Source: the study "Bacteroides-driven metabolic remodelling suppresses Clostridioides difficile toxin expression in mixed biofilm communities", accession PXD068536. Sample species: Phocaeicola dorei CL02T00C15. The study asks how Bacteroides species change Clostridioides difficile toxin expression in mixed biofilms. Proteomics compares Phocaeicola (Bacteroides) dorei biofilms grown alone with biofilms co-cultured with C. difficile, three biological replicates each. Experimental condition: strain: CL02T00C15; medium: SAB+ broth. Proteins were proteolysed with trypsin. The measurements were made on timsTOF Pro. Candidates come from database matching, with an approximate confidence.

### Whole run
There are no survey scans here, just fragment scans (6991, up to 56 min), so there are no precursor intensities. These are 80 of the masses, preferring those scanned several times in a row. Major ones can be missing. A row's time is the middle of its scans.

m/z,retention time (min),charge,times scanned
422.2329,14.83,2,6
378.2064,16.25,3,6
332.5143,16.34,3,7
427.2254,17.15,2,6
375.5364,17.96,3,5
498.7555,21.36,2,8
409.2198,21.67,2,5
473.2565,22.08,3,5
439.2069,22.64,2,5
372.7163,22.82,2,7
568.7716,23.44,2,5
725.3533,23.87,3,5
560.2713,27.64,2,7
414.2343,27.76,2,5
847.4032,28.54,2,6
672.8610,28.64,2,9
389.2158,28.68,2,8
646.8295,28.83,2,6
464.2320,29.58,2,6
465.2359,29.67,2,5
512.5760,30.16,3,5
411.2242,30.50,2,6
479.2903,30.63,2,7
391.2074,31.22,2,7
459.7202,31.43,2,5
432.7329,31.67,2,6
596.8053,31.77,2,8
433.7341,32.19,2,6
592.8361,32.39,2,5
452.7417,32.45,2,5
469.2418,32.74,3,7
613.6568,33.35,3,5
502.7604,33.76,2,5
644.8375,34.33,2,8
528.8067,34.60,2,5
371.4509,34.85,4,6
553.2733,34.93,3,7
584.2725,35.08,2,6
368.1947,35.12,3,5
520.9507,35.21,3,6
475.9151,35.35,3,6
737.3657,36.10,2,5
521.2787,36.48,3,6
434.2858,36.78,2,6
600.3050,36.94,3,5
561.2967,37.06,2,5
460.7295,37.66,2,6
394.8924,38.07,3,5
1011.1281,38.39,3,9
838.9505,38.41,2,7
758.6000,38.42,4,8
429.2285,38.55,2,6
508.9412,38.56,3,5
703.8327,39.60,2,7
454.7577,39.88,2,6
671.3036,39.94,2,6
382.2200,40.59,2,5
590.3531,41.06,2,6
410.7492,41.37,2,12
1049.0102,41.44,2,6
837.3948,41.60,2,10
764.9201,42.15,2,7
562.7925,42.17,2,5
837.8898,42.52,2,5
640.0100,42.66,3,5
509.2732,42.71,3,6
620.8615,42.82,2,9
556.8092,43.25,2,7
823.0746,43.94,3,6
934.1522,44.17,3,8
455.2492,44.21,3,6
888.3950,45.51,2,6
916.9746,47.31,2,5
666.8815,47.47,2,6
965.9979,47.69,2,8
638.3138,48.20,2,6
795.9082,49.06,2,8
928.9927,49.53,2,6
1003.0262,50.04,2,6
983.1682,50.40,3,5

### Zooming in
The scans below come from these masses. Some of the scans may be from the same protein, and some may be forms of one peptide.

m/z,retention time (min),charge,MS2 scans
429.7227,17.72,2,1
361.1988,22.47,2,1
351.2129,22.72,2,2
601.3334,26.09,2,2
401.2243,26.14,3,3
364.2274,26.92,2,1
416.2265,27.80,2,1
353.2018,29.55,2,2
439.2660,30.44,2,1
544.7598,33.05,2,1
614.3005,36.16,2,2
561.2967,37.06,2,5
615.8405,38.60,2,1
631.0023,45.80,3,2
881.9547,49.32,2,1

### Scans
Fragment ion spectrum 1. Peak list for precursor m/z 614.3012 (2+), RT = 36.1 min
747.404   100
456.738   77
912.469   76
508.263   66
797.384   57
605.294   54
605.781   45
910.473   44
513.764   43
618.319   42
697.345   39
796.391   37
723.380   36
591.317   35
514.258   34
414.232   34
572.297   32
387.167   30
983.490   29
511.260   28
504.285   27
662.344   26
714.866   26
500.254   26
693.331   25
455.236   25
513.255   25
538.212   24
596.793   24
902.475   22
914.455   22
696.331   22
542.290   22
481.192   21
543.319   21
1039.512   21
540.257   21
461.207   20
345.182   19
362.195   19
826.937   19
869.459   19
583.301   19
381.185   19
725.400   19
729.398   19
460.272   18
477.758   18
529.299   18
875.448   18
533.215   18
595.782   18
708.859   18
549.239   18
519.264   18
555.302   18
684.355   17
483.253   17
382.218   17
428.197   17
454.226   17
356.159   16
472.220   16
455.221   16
Match: TSEYGVMLAEK
Assignment confidence: confident, 99%
Source protein: Small ribosomal subunit protein uS4 (rpsD, A0A076J168)
Fragment annotation: 747.404 y(7) | 605.294 prec-18(2+) | 605.781 prec-17(2+) | 910.473 y(8) | 591.317 y(5) | 511.260 y(9)-18(2+) | 538.212 b(5) | 481.192 b(4) | 1039.512 y(9) | 729.398 y(7)-18 | 460.272 y(4)

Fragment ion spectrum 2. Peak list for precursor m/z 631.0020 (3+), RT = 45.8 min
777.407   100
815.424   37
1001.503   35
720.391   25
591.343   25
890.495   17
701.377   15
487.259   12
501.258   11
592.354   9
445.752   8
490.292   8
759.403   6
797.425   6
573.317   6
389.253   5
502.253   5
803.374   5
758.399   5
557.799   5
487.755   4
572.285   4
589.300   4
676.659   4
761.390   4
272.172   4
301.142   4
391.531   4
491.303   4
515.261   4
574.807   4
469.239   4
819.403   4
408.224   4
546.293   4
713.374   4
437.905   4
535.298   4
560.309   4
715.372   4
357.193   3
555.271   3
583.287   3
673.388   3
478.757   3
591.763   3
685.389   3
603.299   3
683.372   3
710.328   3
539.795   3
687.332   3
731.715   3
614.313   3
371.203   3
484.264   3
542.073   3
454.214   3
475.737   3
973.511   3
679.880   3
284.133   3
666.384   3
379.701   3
Match: KGDSVTIGGWIGETTTIR
Assignment confidence: confident, 99%
Source protein: Tetratricopeptide repeat protein (DWW04_04920, A0A0K2HKE3)
Fragment annotation: 777.407 y(7) | 815.424 b(9) | 1001.503 b(10) | 720.391 y(6) | 591.343 y(5) | 890.495 y(8) | 701.377 b(7) | 487.259 b(5) | 501.258 b(10)(2+) | 445.752 y(8)(2+) | 490.292 y(4) | 759.403 y(7)-18 | 797.425 b(9)-18 | 389.253 y(3) | 758.399 b(8) | 557.799 b(11)(2+) | 469.239 b(5)-18 | 408.224 b(9)(2+) | 357.193 int(GWI) | 673.388 a(7) | 683.372 b(7)-18 | 973.511 a(10) | 379.701 b(8)(2+)

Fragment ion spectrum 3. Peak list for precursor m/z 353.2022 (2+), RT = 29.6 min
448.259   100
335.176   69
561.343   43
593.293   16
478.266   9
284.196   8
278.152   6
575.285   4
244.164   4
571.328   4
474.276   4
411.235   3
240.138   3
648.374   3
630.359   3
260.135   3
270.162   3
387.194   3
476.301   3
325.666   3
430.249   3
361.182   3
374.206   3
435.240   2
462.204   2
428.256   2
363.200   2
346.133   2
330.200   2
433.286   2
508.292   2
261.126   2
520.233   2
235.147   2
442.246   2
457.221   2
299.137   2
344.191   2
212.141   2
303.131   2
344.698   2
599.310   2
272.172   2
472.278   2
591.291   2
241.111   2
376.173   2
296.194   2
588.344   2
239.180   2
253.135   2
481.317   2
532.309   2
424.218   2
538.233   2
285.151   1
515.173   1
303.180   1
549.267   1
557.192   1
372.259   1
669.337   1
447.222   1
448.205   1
Match: GSIIGMK
Assignment confidence: confident, 99%
Source protein: Tetratricopeptide repeat protein (DWW04_04920, A0A0K2HKE3)
Fragment annotation: 448.259 y(4) | 335.176 y(3) | 561.343 y(5) | 284.196 int(IIG) | 278.152 y(2) | 240.138 b(3)-18 | 648.374 y(6) | 630.359 y(6)-18 | 430.249 y(4)-18 | 428.256 b(5) | 261.126 y(2)-17

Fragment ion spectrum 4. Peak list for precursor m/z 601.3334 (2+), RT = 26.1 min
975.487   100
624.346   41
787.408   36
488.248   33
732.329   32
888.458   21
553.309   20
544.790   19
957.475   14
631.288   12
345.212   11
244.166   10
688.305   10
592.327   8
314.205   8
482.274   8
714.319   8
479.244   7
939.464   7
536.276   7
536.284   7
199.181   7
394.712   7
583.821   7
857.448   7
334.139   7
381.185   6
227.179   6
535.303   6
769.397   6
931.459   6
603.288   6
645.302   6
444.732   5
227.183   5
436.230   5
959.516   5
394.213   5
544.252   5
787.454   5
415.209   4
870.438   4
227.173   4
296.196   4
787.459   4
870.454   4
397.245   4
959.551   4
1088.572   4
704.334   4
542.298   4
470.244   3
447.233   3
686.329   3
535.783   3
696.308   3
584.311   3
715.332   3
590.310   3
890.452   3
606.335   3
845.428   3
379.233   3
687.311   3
Match: LISTYAAHTPK
Assignment confidence: confident, 99%
Source protein: Tetratricopeptide repeat protein (DWW04_04920, A0A0K2HKE3)
Fragment annotation: 975.487 y(9) | 624.346 y(6) | 787.408 y(7) | 488.248 y(9)(2+) | 888.458 y(8) | 553.309 y(5) | 544.790 y(10)(2+) | 957.475 y(9)-18 | 345.212 y(3) | 244.166 y(2) | 592.327 prec-18(2+) | 314.205 b(3) | 482.274 y(4) | 479.244 y(9)-18(2+) | 536.276 y(10)-17(2+) | 536.284 y(5)-17 | 199.181 a(2) | 857.448 b(8) | 381.185 int(AAHT) | 535.303 y(5)-18 | 769.397 y(7)-18 | 444.732 y(8)(2+) | 394.213 y(7)(2+) | 227.173 b(2) | 296.196 b(3)-18 | 870.454 y(8)-18 | 397.245 b(4)-18 | 1088.572 y(10) | 535.783 y(10)-18(2+) | 606.335 y(6)-18

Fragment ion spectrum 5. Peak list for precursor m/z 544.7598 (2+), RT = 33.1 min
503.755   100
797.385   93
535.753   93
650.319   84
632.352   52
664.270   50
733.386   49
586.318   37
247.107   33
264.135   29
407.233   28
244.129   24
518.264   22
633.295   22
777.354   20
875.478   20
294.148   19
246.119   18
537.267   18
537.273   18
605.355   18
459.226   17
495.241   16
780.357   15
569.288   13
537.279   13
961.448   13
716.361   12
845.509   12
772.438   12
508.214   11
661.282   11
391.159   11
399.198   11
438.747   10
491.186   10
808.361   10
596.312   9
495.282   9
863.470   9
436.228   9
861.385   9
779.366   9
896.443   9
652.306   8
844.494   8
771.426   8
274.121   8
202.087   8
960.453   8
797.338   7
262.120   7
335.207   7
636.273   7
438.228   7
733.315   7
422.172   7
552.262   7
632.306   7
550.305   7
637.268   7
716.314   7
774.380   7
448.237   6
Match: QYFNELM(ox)K
Assignment confidence: confident, 99%
Source protein: Tetratricopeptide repeat protein (DWW04_04920, A0A0K2HKE3)
Fragment annotation: 797.385 y(6) | 535.753 prec-18(2+) | 650.319 y(5) | 664.270 b(5)-18 | 733.386 y(6)-64 | 586.318 y(5)-64 | 264.135 a(2) | 407.233 y(3) | 518.264 y(4)-18 | 633.295 y(5)-17 | 777.354 b(6)-18 | 294.148 y(2) | 780.357 y(6)-17 | 399.198 y(6)(2+) | 274.121 b(2)-18 | 960.453 y(7) | 262.120 int(FN) | 422.172 b(3)-17 | 632.306 y(5)-18

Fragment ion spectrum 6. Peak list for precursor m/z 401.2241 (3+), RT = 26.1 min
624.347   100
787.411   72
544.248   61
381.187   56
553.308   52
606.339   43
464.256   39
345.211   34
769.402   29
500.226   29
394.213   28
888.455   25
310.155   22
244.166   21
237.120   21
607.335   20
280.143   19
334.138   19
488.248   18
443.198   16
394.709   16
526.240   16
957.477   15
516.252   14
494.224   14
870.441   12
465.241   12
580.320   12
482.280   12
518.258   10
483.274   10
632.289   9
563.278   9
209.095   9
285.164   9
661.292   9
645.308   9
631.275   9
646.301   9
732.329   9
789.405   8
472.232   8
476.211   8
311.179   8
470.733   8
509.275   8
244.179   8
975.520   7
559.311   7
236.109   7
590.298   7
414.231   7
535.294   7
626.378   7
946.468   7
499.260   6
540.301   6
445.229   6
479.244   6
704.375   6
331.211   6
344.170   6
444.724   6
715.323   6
Same neutral mass as scan 4, at another charge and at about the same time. The peaks in common include scan 4's y(3), y(4), y(5), y(6), y(7), y(7)(2+), y(8) and y(9)(2+).
Match: LISTYAAHTPK
Assignment confidence: confident, 99%
Source protein: Tetratricopeptide repeat protein (DWW04_04920, A0A0K2HKE3)
Fragment annotation: 624.347 y(6) | 787.411 y(7) | 381.187 int(AAHT) | 553.308 y(5) | 606.339 y(6)-18 | 464.256 y(4)-18 | 345.211 y(3) | 769.402 y(7)-18 | 394.213 y(7)(2+) | 888.455 y(8) | 244.166 y(2) | 488.248 y(9)(2+) | 957.477 y(9)-18 | 870.441 y(8)-18 | 465.241 y(4)-17 | 482.280 y(4) | 535.294 y(5)-18 | 479.244 y(9)-18(2+)

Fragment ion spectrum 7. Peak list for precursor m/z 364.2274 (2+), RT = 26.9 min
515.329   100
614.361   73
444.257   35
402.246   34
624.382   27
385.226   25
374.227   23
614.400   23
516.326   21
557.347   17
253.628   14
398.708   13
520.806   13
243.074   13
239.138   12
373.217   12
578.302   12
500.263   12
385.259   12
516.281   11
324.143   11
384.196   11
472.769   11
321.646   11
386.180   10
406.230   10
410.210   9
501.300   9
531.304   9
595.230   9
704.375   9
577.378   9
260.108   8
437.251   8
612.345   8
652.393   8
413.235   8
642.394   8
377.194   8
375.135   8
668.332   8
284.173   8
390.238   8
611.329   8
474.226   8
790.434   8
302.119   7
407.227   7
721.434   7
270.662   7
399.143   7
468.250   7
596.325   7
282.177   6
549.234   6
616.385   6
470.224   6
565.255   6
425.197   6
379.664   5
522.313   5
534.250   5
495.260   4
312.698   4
Match: LGIAPTR
Assignment confidence: confident, 98%
Source protein: Small ribosomal subunit protein uS4 (rpsD, A0A076J168)
Fragment annotation: 614.361 y(6) | 444.257 y(4) | 557.347 y(5) | 373.217 y(3) | 270.662 y(5)-17(2+)

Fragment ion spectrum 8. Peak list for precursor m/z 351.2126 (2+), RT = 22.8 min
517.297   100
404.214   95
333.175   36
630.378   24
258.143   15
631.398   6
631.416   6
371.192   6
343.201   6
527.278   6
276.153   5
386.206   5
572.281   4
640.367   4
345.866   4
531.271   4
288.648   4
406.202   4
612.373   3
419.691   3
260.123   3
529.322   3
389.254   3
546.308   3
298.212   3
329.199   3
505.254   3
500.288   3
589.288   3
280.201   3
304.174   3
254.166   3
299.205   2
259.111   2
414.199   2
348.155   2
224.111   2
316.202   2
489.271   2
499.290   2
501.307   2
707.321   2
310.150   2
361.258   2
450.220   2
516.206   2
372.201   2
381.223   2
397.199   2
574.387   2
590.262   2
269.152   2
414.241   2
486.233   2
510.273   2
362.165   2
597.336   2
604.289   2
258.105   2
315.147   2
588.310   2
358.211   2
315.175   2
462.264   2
Match: ALIAGEK
Assignment confidence: confident, 98%
Source protein: Tetratricopeptide repeat protein (DWW04_04920, A0A0K2HKE3)
Fragment annotation: 517.297 y(5) | 404.214 y(4) | 333.175 y(3) | 630.378 y(6) | 258.143 y(2)-18 | 371.192 int(IAGE) | 276.153 y(2) | 386.206 y(4)-18 | 612.373 y(6)-18 | 298.212 b(3) | 280.201 b(3)-18 | 499.290 y(5)-18

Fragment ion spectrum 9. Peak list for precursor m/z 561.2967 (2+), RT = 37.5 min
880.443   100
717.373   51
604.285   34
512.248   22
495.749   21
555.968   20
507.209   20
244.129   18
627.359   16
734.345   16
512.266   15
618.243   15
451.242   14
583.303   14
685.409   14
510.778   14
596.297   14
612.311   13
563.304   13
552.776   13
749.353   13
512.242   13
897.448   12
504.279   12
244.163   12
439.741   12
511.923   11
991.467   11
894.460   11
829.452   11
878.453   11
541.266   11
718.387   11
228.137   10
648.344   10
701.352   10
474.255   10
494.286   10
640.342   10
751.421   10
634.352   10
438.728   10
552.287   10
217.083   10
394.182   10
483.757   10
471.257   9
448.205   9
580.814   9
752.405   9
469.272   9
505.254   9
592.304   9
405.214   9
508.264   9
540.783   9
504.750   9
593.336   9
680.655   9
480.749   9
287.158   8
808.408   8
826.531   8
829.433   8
Match: IQYLDDLNK
Assignment confidence: confident, 99%
Source protein: Tetratricopeptide repeat protein (DWW04_04920, A0A0K2HKE3)
Fragment annotation: 880.443 y(7) | 717.373 y(6) | 604.285 y(5) | 495.749 y(8)-18(2+) | 507.209 int(YLDD) | 244.129 y(2)-17 | 552.776 prec-17(2+) | 991.467 y(8)-17 | 552.287 prec-18(2+) | 471.257 y(4)-18 | 505.254 y(8)(2+) isotope | 405.214 b(3) | 504.750 y(8)(2+)

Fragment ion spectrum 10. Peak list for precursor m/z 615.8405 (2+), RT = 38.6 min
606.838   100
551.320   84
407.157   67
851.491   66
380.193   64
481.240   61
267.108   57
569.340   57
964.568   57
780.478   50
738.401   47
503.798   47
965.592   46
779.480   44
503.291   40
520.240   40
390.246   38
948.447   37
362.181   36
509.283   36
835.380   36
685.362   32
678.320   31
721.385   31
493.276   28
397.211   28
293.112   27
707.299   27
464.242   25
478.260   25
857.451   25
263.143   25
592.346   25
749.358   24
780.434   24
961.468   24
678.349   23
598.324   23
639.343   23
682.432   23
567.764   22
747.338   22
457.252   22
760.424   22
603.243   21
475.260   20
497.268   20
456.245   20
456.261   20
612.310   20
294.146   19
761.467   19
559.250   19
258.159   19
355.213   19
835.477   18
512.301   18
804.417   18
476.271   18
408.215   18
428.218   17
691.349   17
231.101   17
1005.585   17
Match: EHLIVELYSK
Assignment confidence: confident, 99%
Source protein: Small ribosomal subunit protein uS4 (rpsD, A0A076J168)
Fragment annotation: 606.838 prec-18(2+) | 551.320 y(9)(2+) | 851.491 y(7) | 380.193 b(3) | 267.108 b(2) | 964.568 y(8) | 738.401 y(6) | 362.181 b(3)-18 | 721.385 b(6) | 493.276 b(4) | 397.211 y(3) | 592.346 b(5) | 639.343 y(5) | 475.260 b(4)-18

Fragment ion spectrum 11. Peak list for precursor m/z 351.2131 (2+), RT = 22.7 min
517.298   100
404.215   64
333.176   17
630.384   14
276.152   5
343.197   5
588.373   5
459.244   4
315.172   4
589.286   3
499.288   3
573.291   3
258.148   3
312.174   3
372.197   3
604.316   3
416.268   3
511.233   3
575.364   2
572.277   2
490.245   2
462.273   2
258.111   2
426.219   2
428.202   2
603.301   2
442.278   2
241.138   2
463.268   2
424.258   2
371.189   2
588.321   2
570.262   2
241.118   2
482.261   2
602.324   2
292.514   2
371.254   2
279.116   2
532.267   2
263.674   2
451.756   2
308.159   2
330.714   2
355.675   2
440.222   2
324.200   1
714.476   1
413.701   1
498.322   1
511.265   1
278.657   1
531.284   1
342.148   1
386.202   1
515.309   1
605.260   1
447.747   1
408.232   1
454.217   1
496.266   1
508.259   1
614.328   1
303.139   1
Same precursor as scan 8 and at about the same time. The peaks in common include scan 8's y(2), y(3), y(4), y(5) and y(6).
Match: ALIAGEK
Assignment confidence: confident, 99%
Source protein: Tetratricopeptide repeat protein (DWW04_04920, A0A0K2HKE3)
Fragment annotation: 517.298 y(5) | 404.215 y(4) | 333.176 y(3) | 630.384 y(6) | 276.152 y(2) | 499.288 y(5)-18 | 258.148 y(2)-18 | 371.189 int(IAGE) | 386.202 y(4)-18

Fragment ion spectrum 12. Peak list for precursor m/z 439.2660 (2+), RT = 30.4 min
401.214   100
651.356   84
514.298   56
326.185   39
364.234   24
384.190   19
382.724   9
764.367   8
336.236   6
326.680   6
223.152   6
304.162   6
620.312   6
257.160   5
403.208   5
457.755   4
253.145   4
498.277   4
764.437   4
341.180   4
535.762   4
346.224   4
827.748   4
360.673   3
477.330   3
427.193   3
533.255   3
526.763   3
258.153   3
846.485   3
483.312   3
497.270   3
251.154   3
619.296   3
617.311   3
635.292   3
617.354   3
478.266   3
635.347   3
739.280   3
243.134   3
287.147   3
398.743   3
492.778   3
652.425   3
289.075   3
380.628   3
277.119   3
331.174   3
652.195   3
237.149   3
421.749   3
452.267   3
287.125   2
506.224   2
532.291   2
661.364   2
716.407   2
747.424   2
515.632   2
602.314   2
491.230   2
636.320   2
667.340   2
Match: LLHIPER
Assignment confidence: confident, 99%
Source protein: Small ribosomal subunit protein uS4 (rpsD, A0A076J168)
Fragment annotation: 401.214 y(3) | 651.356 y(5) | 514.298 y(4) | 326.185 y(5)(2+) | 364.234 b(3) | 384.190 y(3)-17 | 382.724 y(6)(2+) | 336.236 a(3) | 304.162 y(2) | 764.437 y(6) | 346.224 b(3)-18 | 497.270 y(4)-17

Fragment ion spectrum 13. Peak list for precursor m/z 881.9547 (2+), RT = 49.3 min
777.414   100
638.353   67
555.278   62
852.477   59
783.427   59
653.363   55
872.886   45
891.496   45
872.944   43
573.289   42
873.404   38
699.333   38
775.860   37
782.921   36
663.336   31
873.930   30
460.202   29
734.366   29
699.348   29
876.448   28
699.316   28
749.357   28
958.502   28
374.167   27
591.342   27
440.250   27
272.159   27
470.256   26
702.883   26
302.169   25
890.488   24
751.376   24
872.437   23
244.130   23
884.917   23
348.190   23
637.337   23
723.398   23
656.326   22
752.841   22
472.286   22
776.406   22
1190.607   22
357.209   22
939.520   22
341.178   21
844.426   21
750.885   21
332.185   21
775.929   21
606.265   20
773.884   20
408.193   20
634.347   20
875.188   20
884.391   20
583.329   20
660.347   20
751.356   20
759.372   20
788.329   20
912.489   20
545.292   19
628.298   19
Against scan 2, the neutral mass is about 128.09 Da lighter. Shared peaks include that scan's y(5), y(7) and y(8). Moved by the same mass: scan 2's b(7) to 573.289 (b(6) here), b(10) to 873.404 (b(9) here).
Match: GDSVTIGGWIGETTTIR
Assignment confidence: fairly confident, 90%
Source protein: Tetratricopeptide repeat protein (DWW04_04920, A0A0K2HKE3)
Fragment annotation: 777.414 y(7) | 555.278 b(6)-18 | 872.944 prec-18(2+) | 573.289 b(6) | 873.404 b(9) | 460.202 b(5) | 591.342 y(5) | 272.159 int(TIG) | 702.883 y(13)(2+) | 890.488 y(8) | 472.286 y(4)-18 | 1190.607 y(11) | 844.426 y(16)-18(2+) | 545.292 a(6)

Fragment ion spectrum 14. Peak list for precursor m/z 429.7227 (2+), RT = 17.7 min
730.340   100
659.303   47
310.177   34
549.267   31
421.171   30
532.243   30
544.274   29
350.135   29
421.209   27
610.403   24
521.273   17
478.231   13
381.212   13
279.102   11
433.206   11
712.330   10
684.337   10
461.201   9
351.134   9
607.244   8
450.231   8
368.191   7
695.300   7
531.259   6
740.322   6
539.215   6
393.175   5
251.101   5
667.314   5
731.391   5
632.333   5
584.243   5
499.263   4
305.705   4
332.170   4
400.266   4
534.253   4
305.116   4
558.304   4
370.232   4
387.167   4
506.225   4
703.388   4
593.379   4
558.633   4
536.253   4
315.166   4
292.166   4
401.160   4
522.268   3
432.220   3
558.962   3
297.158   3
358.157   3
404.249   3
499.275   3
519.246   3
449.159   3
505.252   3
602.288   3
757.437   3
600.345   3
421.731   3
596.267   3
Match: KADYAYK
Assignment confidence: confident, 99%
Source protein: Tetratricopeptide repeat protein (DWW04_04920, A0A0K2HKE3)
Fragment annotation: 730.340 y(6) | 659.303 y(5) | 310.177 y(2) | 549.267 b(5) | 421.171 int(ADYA) | 532.243 b(5)-17 | 544.274 y(4) | 350.135 int(ADY) | 421.209 prec-17(2+) | 521.273 a(5) | 478.231 b(4) | 381.212 y(3) | 712.330 b(6) | 684.337 a(6) | 461.201 b(4)-17 | 450.231 a(4) | 695.300 b(6)-17 | 531.259 b(5)-18 | 315.166 b(3) | 292.166 y(2)-18 | 297.158 b(3)-18

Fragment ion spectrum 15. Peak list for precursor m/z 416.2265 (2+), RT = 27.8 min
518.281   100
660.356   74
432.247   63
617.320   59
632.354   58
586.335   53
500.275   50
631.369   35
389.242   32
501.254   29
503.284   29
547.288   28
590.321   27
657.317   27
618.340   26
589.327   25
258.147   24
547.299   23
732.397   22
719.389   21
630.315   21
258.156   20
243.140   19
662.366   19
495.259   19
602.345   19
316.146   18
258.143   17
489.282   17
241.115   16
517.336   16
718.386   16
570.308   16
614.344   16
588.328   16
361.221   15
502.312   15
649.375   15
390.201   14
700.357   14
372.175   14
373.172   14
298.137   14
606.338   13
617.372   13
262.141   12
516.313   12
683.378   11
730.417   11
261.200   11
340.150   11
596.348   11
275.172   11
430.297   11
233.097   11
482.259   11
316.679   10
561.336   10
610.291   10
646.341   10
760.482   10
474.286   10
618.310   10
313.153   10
Match: EAIELEK
Assignment confidence: fairly confident, 90%
Source protein: Tetratricopeptide repeat protein (DWW04_04920, A0A0K2HKE3)
Fragment annotation: 518.281 y(4) | 500.275 y(4)-18 | 631.369 y(5) | 389.242 y(3) | 501.254 y(4)-17 | 258.143 y(2)-18 | 614.344 y(5)-17

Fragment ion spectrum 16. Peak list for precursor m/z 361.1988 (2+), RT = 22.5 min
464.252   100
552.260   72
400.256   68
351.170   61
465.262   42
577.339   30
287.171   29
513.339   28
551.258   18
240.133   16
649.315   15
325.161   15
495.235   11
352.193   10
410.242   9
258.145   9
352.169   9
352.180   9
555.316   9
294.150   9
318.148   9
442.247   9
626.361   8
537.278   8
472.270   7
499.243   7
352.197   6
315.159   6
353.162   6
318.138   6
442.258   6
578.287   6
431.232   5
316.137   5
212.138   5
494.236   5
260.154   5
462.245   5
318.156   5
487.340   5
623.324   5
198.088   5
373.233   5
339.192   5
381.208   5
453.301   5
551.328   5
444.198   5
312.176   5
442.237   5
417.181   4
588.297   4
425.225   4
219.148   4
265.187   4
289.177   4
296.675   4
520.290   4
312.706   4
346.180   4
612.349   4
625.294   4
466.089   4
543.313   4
Relative to scan 3, this peptide measures about 15.99 Da heavier. Moved by the same mass: that scan's y(2) to 294.150, y(3) to 351.170, y(4) to 464.252, y(5) to 577.339.
Match: GSIIGM(ox)K
Assignment confidence: fairly confident, 95%
Source protein: Tetratricopeptide repeat protein (DWW04_04920, A0A0K2HKE3)
Fragment annotation: 464.252 y(4) | 400.256 y(4)-64 | 351.170 y(3) | 577.339 y(5) | 287.171 y(3)-64 | 513.339 y(5)-64 | 240.133 b(3)-18 | 352.193 prec-18(2+) | 410.242 b(5)-18 | 258.145 b(3) | 294.150 y(2) | 318.148 int(IGM(ox)) | 431.232 int(IIGM(ox)) | 289.177 y(5)(2+)

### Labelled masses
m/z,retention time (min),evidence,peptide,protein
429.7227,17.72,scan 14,KADYAYK,Tetratricopeptide repeat protein (A0A0K2HKE3)
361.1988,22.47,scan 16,GSIIGM(ox)K,Tetratricopeptide repeat protein (A0A0K2HKE3)
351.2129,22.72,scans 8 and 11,ALIAGEK,Tetratricopeptide repeat protein (A0A0K2HKE3)
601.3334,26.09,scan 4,LISTYAAHTPK,Tetratricopeptide repeat protein (A0A0K2HKE3)
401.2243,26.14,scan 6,LISTYAAHTPK,Tetratricopeptide repeat protein (A0A0K2HKE3)
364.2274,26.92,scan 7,LGIAPTR,rpsD
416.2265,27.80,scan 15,EAIELEK,Tetratricopeptide repeat protein (A0A0K2HKE3)
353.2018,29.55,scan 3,GSIIGMK,Tetratricopeptide repeat protein (A0A0K2HKE3)
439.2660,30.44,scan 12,LLHIPER,rpsD
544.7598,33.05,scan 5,QYFNELM(ox)K,Tetratricopeptide repeat protein (A0A0K2HKE3)
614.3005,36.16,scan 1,TSEYGVMLAEK,rpsD
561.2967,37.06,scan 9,IQYLDDLNK,Tetratricopeptide repeat protein (A0A0K2HKE3)
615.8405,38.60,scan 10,EHLIVELYSK,rpsD
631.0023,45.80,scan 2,KGDSVTIGGWIGETTTIR,Tetratricopeptide repeat protein (A0A0K2HKE3)
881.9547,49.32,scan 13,GDSVTIGGWIGETTTIR,Tetratricopeptide repeat protein (A0A0K2HKE3)

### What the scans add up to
- Scans 1, 7, 10 and 12: 4 peptides of Small ribosomal subunit protein uS4 (rpsD, A0A076J168). These scans cover residues 44-54, 101-107, 177-183 and 192-201 of its 201 residues.
- Scans 2, 3, 4, 5, 6, 8, 9, 11, 13, 14, 15 and 16: 9 peptides of Tetratricopeptide repeat protein (DWW04_04920, A0A0K2HKE3). These scans cover residues 87-93, 100-107, 113-121, 130-136, 157-163, 327-333, 413-423 and 434-451 of its 451 residues.